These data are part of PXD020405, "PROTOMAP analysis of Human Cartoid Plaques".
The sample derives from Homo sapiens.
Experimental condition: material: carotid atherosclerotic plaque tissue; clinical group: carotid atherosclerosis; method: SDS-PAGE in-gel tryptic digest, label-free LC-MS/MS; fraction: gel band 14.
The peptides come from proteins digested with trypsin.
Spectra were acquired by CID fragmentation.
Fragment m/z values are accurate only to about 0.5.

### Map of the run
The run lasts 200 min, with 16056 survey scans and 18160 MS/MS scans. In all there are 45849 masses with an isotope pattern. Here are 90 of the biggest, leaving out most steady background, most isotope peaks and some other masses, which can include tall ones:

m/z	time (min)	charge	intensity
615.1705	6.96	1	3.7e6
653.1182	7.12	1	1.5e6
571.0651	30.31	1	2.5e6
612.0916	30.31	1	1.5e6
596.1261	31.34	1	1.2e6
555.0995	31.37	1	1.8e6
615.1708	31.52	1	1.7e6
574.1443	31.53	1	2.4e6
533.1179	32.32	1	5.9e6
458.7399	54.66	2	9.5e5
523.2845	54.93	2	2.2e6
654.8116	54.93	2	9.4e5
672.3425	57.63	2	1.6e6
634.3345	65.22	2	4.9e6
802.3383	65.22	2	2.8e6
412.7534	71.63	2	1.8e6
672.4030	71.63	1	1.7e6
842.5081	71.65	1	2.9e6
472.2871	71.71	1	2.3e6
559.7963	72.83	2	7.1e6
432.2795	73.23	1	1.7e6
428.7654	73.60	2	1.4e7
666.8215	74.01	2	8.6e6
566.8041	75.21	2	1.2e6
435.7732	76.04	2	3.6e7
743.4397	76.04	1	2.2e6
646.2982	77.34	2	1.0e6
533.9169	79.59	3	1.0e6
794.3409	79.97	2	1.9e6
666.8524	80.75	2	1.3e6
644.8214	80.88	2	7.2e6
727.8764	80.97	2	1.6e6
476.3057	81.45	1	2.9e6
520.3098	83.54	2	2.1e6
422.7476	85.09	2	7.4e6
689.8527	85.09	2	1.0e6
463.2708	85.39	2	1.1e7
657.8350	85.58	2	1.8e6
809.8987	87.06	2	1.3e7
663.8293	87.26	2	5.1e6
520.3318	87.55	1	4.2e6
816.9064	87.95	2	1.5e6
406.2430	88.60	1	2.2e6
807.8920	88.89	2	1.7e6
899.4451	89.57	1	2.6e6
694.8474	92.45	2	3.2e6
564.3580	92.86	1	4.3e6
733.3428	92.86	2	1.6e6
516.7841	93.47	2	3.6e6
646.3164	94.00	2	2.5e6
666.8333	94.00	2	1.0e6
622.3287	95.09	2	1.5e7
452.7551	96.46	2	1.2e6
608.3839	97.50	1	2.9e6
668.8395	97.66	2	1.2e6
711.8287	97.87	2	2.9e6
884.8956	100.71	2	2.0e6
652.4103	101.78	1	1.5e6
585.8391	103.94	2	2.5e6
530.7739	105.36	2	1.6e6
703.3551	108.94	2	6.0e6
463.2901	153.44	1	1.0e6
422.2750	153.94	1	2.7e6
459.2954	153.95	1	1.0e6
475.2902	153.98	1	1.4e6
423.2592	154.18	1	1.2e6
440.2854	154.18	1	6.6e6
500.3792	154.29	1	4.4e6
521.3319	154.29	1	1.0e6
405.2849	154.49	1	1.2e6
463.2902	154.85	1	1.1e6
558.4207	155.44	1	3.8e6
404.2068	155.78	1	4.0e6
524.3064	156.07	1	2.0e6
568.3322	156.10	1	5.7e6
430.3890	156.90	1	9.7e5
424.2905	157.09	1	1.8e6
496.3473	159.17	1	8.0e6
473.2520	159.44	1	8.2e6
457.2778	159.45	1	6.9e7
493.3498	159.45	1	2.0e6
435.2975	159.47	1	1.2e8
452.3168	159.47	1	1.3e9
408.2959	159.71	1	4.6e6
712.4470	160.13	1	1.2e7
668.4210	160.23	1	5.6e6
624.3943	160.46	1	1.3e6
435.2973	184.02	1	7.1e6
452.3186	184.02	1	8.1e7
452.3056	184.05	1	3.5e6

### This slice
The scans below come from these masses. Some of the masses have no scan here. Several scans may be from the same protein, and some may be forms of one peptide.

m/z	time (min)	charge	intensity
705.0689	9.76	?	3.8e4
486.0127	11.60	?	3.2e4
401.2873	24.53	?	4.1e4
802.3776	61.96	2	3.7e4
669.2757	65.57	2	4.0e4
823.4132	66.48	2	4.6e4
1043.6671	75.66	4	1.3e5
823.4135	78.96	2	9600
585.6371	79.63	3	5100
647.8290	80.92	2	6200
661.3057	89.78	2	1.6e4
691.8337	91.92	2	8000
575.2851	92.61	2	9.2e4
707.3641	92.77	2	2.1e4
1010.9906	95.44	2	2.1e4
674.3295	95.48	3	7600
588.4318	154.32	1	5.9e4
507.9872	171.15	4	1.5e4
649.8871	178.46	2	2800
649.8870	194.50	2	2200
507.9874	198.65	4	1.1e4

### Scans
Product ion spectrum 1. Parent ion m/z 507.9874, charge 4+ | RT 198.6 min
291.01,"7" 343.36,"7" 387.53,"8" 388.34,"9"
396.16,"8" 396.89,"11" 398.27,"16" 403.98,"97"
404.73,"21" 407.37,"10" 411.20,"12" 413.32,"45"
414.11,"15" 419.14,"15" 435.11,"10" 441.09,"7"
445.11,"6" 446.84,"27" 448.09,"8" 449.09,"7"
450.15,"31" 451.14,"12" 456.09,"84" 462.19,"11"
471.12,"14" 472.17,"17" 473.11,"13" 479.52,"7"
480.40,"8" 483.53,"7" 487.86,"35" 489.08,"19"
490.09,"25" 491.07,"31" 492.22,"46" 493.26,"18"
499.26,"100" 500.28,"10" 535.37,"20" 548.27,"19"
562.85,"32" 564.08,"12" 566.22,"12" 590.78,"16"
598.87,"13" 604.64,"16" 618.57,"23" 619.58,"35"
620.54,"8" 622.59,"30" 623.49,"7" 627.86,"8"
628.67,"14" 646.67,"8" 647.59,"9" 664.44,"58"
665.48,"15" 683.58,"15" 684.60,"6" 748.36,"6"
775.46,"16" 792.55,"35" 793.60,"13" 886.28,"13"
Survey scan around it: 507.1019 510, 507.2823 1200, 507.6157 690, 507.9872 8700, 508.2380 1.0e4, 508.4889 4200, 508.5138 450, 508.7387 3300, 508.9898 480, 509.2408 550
Putative peptide: AMKDEEKM[+31.9898]ELQEM[+15.9949]QLK
P(correct): 0.35
Also possible: AMKDEEKM[+31.9898]EIQEM[+15.9949]QLK (prob. 0.35); AM[+31.9898]KDEEKMELQEM[+15.9949]QLK (prob. 0.15)
What each peak is under the best match: {"y3": 388.34, "y4": 535.37, "y5": 664.44, "y6^2": 396.89, "b9^2": 562.85, "b10^2": 619.58, "b10^3": 413.32, "b11^2": 683.58, "b11^3": 456.09, "b12^3": 499.26, "y6-NH3": 775.46, "y6 or y12^2": 792.55, "y5 isotope": 665.48}

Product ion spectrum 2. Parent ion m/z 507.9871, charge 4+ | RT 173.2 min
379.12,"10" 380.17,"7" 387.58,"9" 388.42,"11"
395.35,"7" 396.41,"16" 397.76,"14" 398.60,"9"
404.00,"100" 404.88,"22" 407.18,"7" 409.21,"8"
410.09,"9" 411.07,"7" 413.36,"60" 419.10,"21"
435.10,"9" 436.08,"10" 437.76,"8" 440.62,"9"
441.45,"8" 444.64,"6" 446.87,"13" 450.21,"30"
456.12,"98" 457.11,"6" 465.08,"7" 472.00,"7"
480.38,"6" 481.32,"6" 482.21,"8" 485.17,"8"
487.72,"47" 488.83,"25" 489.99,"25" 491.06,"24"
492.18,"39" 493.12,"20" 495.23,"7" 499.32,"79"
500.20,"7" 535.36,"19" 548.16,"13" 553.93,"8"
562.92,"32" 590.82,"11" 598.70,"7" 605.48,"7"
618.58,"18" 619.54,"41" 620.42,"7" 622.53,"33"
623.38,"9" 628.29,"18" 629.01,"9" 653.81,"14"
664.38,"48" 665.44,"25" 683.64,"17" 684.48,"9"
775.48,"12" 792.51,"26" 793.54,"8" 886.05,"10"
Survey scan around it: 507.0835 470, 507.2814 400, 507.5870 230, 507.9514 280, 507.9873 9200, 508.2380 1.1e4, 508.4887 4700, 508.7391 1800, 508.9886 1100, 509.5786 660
Putative peptide: AMKDEEKM[+31.9898]ELQEM[+15.9949]QLK
P(correct): 0.45
Also possible: AM[+31.9898]KDEEKMELQEM[+15.9949]QLK (prob. 0.20); AM[+31.9898]KDEEKMEIQEM[+15.9949]QLK (prob. 0.20)
What each peak is under the best match: {"y3": 388.42, "y4": 535.36, "y5": 664.38, "b9^2": 562.92, "b10^2": 619.54, "b10^3": 413.36, "b11^2": 683.64, "b11^3": 456.12, "b12^3": 499.32, "y6 or y12^2": 792.51, "y5 isotope": 665.44}

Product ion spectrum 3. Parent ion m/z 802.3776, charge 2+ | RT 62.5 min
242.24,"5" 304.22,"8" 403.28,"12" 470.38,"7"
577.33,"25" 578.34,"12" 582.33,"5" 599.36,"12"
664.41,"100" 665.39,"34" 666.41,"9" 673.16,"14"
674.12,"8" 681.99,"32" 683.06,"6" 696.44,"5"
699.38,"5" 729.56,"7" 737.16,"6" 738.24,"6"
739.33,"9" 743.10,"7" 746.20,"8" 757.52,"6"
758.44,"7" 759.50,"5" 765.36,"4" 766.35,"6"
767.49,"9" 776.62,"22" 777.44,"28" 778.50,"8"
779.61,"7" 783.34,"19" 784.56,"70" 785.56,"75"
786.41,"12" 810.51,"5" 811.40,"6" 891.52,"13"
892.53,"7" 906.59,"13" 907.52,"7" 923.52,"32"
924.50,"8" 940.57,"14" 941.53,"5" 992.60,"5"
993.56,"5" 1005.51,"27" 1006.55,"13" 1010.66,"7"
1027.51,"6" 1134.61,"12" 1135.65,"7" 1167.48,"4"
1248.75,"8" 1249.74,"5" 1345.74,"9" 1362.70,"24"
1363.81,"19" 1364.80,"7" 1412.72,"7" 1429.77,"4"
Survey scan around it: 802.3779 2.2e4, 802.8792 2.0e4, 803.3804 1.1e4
Putative peptide: LQNNENNISC[+71.0371]VER
P(correct): 0.90
What each peak is: {"y2": 304.22, "y3": 403.28, "y4": 577.33, "y5": 664.41, "y6": 777.44, "y7": 891.52, "y8": 1005.51, "y9": 1134.61, "y10": 1248.75, "y11": 1362.70, "y11^2": 681.99, "b2": 242.24, "b4": 470.38, "b5": 599.36, "b8": 940.57, "b9": 1027.51, "b12": 1429.77, "y11-NH3": 1345.74, "b5-NH3": 582.33, "b6-NH3": 696.44, "b7-NH3": 810.51, "b8-NH3": 923.52, "b9-NH3": 1010.66, "b12-NH3": 1412.72, "y4 isotope": 578.34, "y5 isotope": 665.39, "y6 isotope": 778.50, "y7 isotope": 892.53, "b8-NH3 isotope": 924.50, "b8 isotope": 941.53, "y8 isotope": 1006.55, "y9 isotope": 1135.65, "y10 isotope": 1249.74, "y11 isotope": 1363.81}

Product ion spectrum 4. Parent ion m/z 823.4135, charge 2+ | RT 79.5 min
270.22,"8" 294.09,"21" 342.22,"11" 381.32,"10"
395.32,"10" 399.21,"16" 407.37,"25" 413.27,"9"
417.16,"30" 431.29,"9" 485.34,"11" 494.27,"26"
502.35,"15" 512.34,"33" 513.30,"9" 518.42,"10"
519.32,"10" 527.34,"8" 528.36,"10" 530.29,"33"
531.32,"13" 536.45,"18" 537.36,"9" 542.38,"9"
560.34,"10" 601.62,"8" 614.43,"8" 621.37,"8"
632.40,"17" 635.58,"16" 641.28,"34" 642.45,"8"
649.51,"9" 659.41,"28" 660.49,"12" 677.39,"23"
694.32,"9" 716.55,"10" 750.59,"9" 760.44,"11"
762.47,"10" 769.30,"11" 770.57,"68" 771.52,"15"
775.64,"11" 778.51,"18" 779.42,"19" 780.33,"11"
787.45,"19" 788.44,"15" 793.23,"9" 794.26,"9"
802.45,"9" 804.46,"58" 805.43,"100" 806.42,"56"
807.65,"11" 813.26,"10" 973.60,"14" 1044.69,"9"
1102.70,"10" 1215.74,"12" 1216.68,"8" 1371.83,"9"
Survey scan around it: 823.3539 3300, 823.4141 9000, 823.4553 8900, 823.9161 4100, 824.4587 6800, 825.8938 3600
Putative peptide: C[+57.0215]KQLEEE[+14.0157]QQALQK
P(correct): 0.40
Also possible: C[+57.0215]KQLEE[+14.0157]EQQALQK (prob. 0.20); C[+57.0215]KQLE[+14.0157]EEQQALQK (prob. 0.10)
These differ only in where the modification sits.
What each peak is under the best match: {"y8^2": 494.27, "b3": 417.16, "b4": 530.29, "b5": 659.41, "b11": 1371.83, "b3-H2O": 399.21, "b4-H2O": 512.34, "b5-H2O": 641.28, "a4": 502.35, "b4 isotope": 531.32, "b5 isotope": 660.49}

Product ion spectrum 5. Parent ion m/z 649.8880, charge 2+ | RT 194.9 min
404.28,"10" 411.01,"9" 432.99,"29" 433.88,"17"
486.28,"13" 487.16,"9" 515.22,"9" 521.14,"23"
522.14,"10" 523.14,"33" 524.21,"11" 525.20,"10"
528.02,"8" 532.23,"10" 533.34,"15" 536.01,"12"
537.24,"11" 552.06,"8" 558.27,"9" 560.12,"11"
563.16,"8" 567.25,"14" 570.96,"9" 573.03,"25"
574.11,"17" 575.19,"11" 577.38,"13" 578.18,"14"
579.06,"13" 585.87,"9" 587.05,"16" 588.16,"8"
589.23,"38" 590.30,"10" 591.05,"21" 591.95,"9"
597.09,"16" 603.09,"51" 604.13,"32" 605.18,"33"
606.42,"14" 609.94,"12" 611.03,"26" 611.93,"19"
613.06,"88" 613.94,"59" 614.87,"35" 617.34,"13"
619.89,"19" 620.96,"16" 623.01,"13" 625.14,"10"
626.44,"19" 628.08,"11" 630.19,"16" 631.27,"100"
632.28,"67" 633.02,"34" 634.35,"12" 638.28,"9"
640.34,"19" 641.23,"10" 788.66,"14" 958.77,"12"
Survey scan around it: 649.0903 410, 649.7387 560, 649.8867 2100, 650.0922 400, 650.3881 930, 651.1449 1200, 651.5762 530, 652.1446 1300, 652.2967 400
Putative peptide: unassigned

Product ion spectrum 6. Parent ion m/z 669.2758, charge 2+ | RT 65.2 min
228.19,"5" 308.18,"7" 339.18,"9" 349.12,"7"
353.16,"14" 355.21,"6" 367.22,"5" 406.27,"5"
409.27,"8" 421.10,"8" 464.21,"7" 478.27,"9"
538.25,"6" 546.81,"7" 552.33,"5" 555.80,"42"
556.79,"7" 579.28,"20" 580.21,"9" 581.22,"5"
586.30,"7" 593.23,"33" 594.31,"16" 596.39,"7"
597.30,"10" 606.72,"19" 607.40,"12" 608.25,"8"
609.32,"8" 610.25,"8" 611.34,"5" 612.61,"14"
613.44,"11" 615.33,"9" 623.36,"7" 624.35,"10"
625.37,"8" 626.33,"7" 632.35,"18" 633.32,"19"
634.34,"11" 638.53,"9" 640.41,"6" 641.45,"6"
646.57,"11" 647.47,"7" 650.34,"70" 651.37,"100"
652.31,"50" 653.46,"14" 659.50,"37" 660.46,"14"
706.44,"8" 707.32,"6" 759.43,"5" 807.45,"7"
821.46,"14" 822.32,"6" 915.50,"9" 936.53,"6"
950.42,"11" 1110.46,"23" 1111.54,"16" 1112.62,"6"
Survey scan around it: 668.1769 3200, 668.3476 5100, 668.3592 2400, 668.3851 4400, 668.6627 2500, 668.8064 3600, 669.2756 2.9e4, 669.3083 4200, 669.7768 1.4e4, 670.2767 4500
Putative peptide: LNC[+57.0215]EDIDE[+14.0157]C[+57.0215]R
P(correct): 0.40
Also possible: LNC[+57.0215]EDID[+14.0157]EC[+57.0215]R (prob. 0.30); LNC[+57.0215]EDIDEC[+57.0215]R[+14.0157] (prob. 0.15)
These differ only in where the modification sits.
What each peak is under the best match: {"y3": 478.27, "y4": 593.23, "y5": 706.44, "y6": 821.46, "y7": 950.42, "y8": 1110.46, "y8^2": 555.80, "b2": 228.19, "b5": 632.35, "b5-NH3": 615.33, "y4 isotope": 594.31, "y6 isotope": 822.32, "y8 isotope": 1111.54}

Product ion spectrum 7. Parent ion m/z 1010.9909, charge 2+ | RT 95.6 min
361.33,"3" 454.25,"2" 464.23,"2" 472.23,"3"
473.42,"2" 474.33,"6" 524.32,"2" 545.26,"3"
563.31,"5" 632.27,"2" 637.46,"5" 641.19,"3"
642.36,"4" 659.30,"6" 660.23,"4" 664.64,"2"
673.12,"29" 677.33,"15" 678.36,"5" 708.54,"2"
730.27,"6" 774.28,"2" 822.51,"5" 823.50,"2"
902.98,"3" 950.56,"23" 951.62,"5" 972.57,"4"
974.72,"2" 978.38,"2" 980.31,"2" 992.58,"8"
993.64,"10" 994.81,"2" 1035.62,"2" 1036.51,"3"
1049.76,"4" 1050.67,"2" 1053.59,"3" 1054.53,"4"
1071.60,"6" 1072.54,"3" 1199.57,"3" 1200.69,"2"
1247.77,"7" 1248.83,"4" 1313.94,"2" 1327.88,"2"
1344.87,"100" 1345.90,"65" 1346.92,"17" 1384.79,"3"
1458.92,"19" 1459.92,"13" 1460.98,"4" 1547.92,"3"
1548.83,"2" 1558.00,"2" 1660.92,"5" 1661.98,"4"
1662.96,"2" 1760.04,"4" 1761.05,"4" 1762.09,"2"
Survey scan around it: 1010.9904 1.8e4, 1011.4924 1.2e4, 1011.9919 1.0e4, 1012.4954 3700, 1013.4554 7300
Putative peptide: DTSC[+57.0215]VNPPTVQNAYIVSR
P(correct): 0.99
What each peak is: {"y3": 361.33, "y4": 474.33, "y5": 637.46, "y6": 708.54, "y7": 822.51, "y8": 950.56, "y9": 1049.76, "y11": 1247.77, "y12": 1344.87, "y12^2": 673.12, "y13": 1458.92, "y16^2": 902.98, "b4": 464.23, "b5": 563.31, "b6": 677.33, "b7": 774.28, "b9": 972.57, "b10": 1071.60, "b11": 1199.57, "b13": 1384.79, "b15": 1660.92, "b16": 1760.04, "y12-NH3": 1327.88, "b5-H2O": 545.26, "b6-H2O": 659.30, "b10-H2O": 1053.59, "b10-NH3": 1054.53, "b6 isotope": 678.36, "y7 isotope": 823.50, "y8 isotope": 951.62, "y9 isotope": 1050.67, "b10 isotope": 1072.54, "b11 isotope": 1200.69, "y11 isotope": 1248.83, "y12 isotope": 1345.90, "y13 isotope": 1459.92, "b15 isotope": 1661.98, "b16 isotope": 1761.05}

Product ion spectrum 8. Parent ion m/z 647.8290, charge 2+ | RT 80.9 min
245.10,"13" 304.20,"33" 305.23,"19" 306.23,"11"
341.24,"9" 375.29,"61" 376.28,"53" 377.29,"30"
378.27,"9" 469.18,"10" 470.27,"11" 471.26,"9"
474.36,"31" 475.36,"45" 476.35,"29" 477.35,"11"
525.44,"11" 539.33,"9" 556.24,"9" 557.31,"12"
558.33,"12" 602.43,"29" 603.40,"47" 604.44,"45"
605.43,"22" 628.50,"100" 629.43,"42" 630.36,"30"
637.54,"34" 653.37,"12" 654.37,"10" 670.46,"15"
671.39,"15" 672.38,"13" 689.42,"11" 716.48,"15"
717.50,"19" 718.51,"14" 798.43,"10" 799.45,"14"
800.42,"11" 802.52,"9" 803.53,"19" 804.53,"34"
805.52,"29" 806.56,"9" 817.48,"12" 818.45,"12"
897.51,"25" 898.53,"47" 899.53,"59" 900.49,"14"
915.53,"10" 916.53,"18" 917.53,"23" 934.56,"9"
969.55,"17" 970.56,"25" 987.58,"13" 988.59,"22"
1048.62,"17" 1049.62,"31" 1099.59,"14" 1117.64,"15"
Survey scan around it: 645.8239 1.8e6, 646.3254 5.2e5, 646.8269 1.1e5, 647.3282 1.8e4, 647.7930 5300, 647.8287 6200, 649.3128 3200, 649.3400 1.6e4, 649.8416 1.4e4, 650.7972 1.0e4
Putative peptide: DKDEAC[+57.0215]VVLSR isolated at M+3
P(correct): 0.90
What each peak is: {"y3": 375.29, "y4": 474.36, "y7": 804.53, "y9": 1048.62, "b8": 917.53, "b10": 1117.64, "y2-NH3": 245.10, "y6-NH3": 716.48, "y8-H2O": 915.53, "y8-NH3": 916.53, "b3-H2O": 341.24, "b4-H2O": 470.27, "b8-H2O": 899.53, "b10-H2O": 1099.59, "parent-H2O^2": 637.54, "b8-H2O isotope": 900.49}

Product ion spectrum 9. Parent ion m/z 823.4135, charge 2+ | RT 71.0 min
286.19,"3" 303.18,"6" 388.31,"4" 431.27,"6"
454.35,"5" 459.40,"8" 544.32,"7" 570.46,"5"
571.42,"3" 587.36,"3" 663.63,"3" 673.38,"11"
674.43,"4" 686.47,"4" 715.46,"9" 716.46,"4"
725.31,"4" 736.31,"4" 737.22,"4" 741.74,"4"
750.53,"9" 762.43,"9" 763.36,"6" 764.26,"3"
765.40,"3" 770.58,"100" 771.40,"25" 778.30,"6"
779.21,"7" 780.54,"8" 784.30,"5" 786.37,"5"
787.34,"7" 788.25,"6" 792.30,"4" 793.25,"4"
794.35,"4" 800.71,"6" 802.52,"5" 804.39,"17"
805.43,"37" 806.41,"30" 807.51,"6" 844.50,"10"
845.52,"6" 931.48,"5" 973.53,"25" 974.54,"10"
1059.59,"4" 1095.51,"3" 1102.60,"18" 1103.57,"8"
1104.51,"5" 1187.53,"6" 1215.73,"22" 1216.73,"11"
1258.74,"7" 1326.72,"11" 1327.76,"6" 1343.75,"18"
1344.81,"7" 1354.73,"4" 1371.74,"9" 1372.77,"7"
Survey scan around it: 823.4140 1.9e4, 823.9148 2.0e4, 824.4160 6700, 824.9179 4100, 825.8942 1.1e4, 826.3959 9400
Putative peptide: C[+57.0215]K[+14.0157]QLEEEQQALQK
P(correct): 0.90
What each peak is: {"y3": 388.31, "y4": 459.40, "y5": 587.36, "y6": 715.46, "y7": 844.50, "y8": 973.53, "y9": 1102.60, "y10": 1215.73, "y11": 1343.75, "b2": 303.18, "b3": 431.27, "b4": 544.32, "b5": 673.38, "b6": 802.52, "b7": 931.48, "b8": 1059.59, "b9": 1187.53, "b10": 1258.74, "b11": 1371.74, "b12^2": 750.53, "y5-NH3": 570.46, "y11-NH3": 1326.72, "b2-NH3": 286.19, "b11-NH3": 1354.73, "b5 isotope": 674.43, "y6 isotope": 716.46, "y7 isotope": 845.52, "y8 isotope": 974.54, "y9 isotope": 1103.57, "y10 isotope": 1216.73, "y11-NH3 isotope": 1327.76, "y11 isotope": 1344.81, "b11 isotope": 1372.77}

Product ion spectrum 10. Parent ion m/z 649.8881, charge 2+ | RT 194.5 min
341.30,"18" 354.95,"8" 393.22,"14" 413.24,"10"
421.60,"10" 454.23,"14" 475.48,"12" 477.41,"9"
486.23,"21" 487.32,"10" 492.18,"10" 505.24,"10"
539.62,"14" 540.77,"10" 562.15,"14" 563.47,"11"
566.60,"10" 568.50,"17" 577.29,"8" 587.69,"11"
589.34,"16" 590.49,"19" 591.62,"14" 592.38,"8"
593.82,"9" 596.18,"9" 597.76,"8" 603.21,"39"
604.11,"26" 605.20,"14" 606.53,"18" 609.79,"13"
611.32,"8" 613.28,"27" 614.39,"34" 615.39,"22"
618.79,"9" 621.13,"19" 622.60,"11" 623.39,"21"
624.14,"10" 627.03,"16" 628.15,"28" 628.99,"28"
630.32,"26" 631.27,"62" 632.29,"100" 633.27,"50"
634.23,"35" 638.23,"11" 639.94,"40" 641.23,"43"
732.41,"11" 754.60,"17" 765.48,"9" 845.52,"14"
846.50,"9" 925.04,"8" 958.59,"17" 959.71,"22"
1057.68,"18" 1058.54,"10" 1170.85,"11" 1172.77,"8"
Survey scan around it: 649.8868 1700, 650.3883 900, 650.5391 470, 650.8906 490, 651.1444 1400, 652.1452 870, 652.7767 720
Putative peptide: not identified

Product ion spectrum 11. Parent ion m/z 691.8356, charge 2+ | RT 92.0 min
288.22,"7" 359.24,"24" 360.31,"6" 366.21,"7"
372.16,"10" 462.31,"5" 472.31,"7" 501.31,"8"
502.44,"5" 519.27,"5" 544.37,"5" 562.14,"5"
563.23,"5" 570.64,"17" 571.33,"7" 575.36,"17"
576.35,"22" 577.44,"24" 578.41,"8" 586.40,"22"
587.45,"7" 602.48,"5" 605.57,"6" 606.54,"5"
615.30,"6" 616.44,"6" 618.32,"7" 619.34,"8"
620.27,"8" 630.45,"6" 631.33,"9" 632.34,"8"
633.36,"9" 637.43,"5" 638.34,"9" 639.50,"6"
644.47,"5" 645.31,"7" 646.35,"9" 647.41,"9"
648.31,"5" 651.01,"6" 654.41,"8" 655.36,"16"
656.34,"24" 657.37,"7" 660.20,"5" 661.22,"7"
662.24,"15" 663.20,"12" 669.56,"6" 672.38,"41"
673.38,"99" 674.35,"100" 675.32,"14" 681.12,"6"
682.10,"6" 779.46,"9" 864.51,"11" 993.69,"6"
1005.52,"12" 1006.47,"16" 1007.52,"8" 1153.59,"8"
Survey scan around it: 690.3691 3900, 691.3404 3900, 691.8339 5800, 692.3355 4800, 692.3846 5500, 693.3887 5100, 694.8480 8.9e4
Putative peptide: EIM[+15.9949]ENYN[+0.9840]IALR
P(correct): 0.65
Also possible: EIM[+15.9949]EN[+0.9840]YNIALR (prob. 0.25)
These differ only in where the modification sits.
What each peak is under the best match: {"y2": 288.22, "y3": 359.24, "y4": 472.31, "y7": 864.51, "y8": 993.69, "b4": 519.27, "b5": 633.36, "b3-H2O": 372.16, "b4-H2O": 501.31, "b5-H2O": 615.30, "b6-NH3": 779.46, "b8-H2O": 1006.47, "y3 isotope": 360.31}

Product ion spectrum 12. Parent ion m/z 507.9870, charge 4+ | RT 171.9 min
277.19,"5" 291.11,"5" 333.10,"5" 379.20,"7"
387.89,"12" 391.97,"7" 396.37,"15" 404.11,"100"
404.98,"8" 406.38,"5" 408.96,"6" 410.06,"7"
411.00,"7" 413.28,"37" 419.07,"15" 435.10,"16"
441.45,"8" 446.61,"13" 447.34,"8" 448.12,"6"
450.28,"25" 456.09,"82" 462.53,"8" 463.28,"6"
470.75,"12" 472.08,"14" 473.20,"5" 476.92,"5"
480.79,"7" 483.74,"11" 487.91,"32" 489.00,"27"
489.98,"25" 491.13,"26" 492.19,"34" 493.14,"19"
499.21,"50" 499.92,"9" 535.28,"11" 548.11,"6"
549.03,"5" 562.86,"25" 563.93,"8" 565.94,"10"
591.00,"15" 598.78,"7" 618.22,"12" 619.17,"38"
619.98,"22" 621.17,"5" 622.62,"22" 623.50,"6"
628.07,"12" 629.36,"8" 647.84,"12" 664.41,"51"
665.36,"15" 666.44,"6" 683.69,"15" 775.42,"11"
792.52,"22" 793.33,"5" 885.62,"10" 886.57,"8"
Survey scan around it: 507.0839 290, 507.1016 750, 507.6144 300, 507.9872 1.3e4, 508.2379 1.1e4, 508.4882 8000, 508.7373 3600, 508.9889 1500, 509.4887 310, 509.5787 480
Putative peptide: AMKDEEKM[+31.9898]ELQEM[+15.9949]QLK
P(correct): 0.40
Also possible: AMKDEEKM[+31.9898]EIQEM[+15.9949]QLK (prob. 0.40); AM[+31.9898]KDEEKMELQEM[+15.9949]QLK (prob. 0.10)
What each peak is under the best match: {"y4": 535.28, "y5": 664.41, "b9^2": 562.86, "b10^2": 619.17, "b10^3": 413.28, "b11^2": 683.69, "b11^3": 456.09, "b12^3": 499.21, "b14^2": 885.62, "y6-NH3": 775.42, "y6 or y12^2": 792.52, "y5 isotope": 665.36}

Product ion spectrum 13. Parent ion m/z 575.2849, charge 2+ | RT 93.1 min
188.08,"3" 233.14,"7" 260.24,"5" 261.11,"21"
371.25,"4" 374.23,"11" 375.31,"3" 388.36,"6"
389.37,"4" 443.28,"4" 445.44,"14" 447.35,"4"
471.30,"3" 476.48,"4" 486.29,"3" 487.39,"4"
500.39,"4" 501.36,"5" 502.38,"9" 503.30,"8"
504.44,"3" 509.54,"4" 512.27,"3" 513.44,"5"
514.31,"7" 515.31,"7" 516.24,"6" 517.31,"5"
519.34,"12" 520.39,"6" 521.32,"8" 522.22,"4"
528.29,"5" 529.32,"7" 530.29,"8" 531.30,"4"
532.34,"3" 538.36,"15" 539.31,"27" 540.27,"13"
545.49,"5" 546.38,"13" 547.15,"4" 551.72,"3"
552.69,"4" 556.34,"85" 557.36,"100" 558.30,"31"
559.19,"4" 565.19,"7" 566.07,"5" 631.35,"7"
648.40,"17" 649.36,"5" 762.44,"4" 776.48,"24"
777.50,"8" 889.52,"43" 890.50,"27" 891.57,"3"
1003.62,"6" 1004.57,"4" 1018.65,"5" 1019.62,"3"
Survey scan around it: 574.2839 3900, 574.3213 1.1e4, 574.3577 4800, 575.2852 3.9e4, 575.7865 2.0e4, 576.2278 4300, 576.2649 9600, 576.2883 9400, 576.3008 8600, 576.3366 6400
Putative peptide: MELQEMQLK
P(correct): 0.50
Also possible: MEIQEMQLK (prob. 0.50)
These differ only by I and L, which have the same mass.
What each peak is under the best match: {"y2": 260.24, "y3": 388.36, "y4": 519.34, "y5": 648.40, "y6": 776.48, "y7": 889.52, "y7^2": 445.44, "y8": 1018.65, "b2": 261.11, "b3": 374.23, "b4": 502.38, "b6": 762.44, "b8": 1003.62, "y3-NH3": 371.25, "a2": 233.14, "b3 isotope": 375.31, "y5 isotope": 649.36, "y6 isotope": 777.50, "b8 isotope": 1004.57, "y8 isotope": 1019.62}

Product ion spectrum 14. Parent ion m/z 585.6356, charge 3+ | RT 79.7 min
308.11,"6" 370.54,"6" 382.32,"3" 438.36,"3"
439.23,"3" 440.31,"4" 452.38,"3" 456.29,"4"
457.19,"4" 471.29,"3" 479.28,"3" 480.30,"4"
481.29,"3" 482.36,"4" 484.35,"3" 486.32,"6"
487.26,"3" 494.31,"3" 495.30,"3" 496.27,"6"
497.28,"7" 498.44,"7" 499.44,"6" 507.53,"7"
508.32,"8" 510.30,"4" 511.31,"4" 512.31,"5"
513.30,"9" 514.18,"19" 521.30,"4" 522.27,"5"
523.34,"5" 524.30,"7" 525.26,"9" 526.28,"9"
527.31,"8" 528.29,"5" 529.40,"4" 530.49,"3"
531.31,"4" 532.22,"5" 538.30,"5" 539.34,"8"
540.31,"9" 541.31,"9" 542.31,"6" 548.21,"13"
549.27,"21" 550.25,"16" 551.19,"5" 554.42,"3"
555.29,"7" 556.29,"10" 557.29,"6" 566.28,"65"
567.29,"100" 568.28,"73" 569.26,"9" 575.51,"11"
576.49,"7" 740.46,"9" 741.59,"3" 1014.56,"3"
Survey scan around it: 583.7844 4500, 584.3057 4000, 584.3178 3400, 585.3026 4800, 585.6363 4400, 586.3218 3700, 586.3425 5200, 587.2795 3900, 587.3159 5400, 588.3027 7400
Putative peptide: SLSPAWPGHPDQPLPR
P(correct): 0.65
What each peak is: {"y4": 482.36, "y8^2": 480.30, "b5": 456.29, "y10-H2O^2": 548.21}

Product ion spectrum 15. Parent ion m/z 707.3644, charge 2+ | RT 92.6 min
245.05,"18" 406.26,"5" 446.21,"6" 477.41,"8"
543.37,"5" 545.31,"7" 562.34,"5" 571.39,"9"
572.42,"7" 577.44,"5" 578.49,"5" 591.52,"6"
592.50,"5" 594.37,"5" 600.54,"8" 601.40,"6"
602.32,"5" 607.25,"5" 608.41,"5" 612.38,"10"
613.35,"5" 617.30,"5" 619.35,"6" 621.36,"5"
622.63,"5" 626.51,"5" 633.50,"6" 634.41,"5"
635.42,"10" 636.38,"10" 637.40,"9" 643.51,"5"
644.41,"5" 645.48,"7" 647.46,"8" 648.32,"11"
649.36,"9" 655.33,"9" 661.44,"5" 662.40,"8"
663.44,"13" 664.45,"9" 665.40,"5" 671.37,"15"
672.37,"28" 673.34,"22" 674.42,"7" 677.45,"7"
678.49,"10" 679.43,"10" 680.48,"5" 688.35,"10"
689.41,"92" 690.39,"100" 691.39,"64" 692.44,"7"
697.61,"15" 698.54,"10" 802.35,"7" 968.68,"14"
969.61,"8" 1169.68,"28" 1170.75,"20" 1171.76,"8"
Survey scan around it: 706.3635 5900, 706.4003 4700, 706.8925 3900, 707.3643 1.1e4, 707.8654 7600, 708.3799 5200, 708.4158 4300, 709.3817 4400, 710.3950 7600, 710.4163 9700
Putative peptide: VLSLAQEQVGGSPE
P(correct): 0.80
What each peak is: {"y2": 245.05, "y5": 446.21, "y6": 545.31, "y7": 673.34, "y8": 802.35, "b6": 612.38, "b9": 968.68, "b12": 1169.68, "y7-H2O": 655.33, "b6-H2O": 594.37, "b6 isotope": 613.35, "y7 isotope": 674.42, "b9 isotope": 969.61, "b12 isotope": 1170.75}

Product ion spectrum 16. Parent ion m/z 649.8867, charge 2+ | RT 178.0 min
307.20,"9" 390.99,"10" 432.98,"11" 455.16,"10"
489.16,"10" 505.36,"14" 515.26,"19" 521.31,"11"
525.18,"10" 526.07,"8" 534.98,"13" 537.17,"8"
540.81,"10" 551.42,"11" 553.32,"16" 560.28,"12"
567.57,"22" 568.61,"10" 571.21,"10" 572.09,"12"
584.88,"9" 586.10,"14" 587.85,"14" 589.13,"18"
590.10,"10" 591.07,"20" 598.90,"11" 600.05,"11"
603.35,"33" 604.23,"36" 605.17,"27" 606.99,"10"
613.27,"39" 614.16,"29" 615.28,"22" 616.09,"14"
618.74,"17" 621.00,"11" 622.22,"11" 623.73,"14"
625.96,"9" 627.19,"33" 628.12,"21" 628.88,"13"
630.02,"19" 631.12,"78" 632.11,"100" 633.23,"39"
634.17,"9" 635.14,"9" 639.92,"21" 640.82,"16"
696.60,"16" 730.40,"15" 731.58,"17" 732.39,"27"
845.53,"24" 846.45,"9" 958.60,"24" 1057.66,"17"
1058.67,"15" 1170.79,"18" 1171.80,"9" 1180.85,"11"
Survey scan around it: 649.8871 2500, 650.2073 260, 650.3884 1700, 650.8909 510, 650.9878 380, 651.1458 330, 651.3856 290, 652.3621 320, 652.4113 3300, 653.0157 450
Putative peptide: KLVILEGELER
P(correct): 0.85
What each peak is: {"y5": 603.35, "y6": 732.39, "y7": 845.53, "y8": 958.60, "y9": 1057.66, "y10": 1170.79, "y10^2": 586.10, "b5": 567.57, "b6": 696.60, "b5 isotope": 568.61, "y7 isotope": 846.45, "y10 isotope": 1171.80}

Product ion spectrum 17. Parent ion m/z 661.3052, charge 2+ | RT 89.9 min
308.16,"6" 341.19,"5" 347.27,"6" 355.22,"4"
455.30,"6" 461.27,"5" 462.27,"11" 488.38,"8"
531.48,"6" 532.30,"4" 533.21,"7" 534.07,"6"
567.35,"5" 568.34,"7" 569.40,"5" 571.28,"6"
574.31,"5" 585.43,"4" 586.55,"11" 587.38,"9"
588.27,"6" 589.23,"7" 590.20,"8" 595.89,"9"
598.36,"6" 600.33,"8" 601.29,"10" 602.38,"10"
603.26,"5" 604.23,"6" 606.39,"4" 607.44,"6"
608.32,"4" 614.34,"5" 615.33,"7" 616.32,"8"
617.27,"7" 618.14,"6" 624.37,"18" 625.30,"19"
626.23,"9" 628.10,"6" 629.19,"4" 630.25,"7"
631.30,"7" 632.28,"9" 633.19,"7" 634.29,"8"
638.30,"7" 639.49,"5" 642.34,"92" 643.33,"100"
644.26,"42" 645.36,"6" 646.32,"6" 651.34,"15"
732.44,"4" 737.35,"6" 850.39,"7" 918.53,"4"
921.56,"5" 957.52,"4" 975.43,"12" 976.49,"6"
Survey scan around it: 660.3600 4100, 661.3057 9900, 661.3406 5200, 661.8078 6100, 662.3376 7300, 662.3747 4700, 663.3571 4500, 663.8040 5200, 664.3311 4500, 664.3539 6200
Putative peptide: GTAGNALM[+15.9949]DGASQL
P(correct): 0.70
What each peak is: {"y3": 347.27, "y6": 590.20, "y7": 737.35, "y8": 850.39, "y9": 921.56, "b7": 585.43, "b8": 732.44, "b11": 975.43, "b6-NH3": 455.30, "b7-H2O": 567.35, "b7-NH3": 568.34, "b11 isotope": 976.49}

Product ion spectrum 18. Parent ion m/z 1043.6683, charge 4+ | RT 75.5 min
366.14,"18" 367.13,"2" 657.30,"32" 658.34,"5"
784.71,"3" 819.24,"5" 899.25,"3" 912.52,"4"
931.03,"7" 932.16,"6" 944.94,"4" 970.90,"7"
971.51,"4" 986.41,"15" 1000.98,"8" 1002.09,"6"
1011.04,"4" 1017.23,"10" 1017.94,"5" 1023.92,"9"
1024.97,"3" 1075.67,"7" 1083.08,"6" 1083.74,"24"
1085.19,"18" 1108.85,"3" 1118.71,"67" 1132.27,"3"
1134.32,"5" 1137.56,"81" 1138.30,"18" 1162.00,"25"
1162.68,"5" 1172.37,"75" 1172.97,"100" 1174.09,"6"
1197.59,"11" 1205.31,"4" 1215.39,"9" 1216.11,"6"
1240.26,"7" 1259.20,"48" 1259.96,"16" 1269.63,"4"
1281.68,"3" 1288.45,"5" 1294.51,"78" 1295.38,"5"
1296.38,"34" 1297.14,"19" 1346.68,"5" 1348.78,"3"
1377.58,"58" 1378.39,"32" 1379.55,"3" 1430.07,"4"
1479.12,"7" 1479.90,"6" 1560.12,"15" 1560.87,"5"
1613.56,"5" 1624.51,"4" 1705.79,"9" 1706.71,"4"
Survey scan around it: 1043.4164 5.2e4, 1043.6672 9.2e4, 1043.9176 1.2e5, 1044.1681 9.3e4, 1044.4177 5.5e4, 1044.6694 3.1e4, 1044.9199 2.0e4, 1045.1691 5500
Putative peptide: none found

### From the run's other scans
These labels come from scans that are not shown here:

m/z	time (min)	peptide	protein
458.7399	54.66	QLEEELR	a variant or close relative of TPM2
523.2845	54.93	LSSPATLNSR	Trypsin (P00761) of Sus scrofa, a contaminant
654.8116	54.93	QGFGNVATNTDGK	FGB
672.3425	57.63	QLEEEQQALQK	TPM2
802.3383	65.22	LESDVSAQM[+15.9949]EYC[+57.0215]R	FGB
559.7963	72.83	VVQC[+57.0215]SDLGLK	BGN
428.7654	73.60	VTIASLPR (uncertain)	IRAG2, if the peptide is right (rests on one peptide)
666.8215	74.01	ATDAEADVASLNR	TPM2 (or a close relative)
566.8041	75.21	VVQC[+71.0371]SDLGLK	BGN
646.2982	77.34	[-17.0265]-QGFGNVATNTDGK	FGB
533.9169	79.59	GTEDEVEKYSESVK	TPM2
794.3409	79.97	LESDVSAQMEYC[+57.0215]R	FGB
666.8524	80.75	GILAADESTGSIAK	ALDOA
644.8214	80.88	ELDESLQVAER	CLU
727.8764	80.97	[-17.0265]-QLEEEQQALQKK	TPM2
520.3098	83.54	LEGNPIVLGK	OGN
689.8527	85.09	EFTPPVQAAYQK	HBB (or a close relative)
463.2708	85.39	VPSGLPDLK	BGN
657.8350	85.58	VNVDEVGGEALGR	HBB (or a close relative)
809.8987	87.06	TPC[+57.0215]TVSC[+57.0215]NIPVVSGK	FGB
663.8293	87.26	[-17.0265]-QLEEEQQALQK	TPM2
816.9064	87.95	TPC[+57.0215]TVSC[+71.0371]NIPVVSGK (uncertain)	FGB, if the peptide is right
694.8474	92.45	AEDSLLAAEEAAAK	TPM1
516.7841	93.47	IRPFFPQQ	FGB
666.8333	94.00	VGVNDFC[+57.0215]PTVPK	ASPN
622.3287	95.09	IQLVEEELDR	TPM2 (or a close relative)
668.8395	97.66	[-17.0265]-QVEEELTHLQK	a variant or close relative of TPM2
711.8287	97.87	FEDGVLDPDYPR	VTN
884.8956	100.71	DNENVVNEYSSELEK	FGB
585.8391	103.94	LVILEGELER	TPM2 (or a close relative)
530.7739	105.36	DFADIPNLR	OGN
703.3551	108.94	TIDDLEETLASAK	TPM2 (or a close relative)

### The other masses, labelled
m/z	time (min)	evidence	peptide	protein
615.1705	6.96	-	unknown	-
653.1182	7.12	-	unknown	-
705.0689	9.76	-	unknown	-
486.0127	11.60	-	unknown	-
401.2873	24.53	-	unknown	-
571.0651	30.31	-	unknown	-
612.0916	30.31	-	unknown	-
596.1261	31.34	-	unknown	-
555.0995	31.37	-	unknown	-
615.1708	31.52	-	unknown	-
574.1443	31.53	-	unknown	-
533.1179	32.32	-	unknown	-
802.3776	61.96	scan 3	LQNNENNISC[+71.0371]VER	CFHR1 (or a close relative)
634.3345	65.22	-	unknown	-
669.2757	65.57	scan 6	LNC[+57.0215]EDIDE[+14.0157]C[+57.0215]R (site uncertain)	EFEMP1
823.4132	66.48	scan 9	C[+57.0215]K[+14.0157]QLEEEQQALQK	TPM2
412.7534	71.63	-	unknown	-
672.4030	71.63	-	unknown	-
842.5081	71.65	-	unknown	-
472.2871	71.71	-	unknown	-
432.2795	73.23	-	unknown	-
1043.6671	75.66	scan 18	unknown	-
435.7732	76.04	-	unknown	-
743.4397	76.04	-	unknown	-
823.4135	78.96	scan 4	C[+57.0215]KQLEEE[+14.0157]QQALQK (only a guess)	TPM2, if the peptide is right
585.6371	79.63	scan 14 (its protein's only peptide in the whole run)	SLSPAWPGHPDQPLPR (uncertain)	ESPNL, if the peptide is right (rests on one peptide)
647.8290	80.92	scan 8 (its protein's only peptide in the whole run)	DKDEAC[+57.0215]VVLSR isolated at M+3	CCDC168 (rests on one peptide)
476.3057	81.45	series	likely a PEG-type polymer or detergent, one of a series 44.026 Da apart in neutral mass	-
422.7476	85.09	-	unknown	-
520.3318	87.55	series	likely a PEG-type polymer or detergent, one of a series 44.026 Da apart in neutral mass	-
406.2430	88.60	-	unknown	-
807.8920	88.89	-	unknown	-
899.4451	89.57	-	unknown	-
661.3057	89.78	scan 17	GTAGNALM[+15.9949]DGASQL (uncertain)	FGB, if the peptide is right
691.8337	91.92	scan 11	EIM[+15.9949]ENYN[+0.9840]IALR (site uncertain)	CFH (or a close relative)
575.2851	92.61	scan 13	MELQEMQLK (I or L uncertain)	TPM2 (or a close relative)
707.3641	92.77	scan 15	VLSLAQEQVGGSPE (uncertain)	C4B (or a close relative), if the peptide is right
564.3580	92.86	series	likely a PEG-type polymer or detergent, one of a series 44.026 Da apart in neutral mass	-
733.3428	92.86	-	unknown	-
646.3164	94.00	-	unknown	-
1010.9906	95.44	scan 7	DTSC[+57.0215]VNPPTVQNAYIVSR	CFH
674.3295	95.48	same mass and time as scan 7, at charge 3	DTSC[+57.0215]VNPPTVQNAYIVSR	CFH
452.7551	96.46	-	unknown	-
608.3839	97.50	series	likely a PEG-type polymer or detergent, one of a series 44.026 Da apart in neutral mass	-
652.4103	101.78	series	likely a PEG-type polymer or detergent, one of a series 44.026 Da apart in neutral mass	-
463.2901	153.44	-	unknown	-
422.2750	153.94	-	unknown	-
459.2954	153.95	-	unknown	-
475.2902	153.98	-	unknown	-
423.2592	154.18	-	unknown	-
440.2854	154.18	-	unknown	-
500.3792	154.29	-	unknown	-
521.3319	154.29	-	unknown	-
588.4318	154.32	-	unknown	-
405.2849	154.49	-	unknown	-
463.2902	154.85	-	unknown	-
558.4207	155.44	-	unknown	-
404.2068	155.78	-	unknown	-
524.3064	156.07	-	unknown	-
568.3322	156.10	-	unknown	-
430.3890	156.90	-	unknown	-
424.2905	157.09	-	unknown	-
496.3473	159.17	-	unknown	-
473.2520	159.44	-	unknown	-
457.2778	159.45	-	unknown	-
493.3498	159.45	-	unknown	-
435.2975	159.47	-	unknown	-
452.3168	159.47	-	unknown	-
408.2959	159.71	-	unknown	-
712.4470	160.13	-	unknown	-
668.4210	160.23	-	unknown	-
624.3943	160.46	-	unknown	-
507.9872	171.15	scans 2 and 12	AMKDEEKM[+31.9898]ELQEM[+15.9949]QLK (site uncertain)	TPM2 (or a close relative)
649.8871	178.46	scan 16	KLVILEGELER	TPM2 (or a close relative)
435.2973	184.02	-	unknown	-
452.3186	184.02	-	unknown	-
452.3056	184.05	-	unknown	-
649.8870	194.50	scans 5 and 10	unknown	-
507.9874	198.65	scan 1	AMKDEEKM[+31.9898]ELQEM[+15.9949]QLK (site uncertain)	TPM2 (or a close relative)

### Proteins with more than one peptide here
- Scans 1, 2, 9, 12, 13 and 16: 4 peptides of Tropomyosin beta chain (TPM2, P07951). These scans cover residues 36-48, 134-149 and 168-178 of its 284 residues. 3 of the peptides could also come from a close relative. Scan 4 may belong here too.
- Scans 7 and 11: 2 peptides of Complement factor H (CFH, P08603). These scans cover residues 1045-1062 and 1172-1182 of its 1231 residues. 1 of the peptides could also come from a close relative.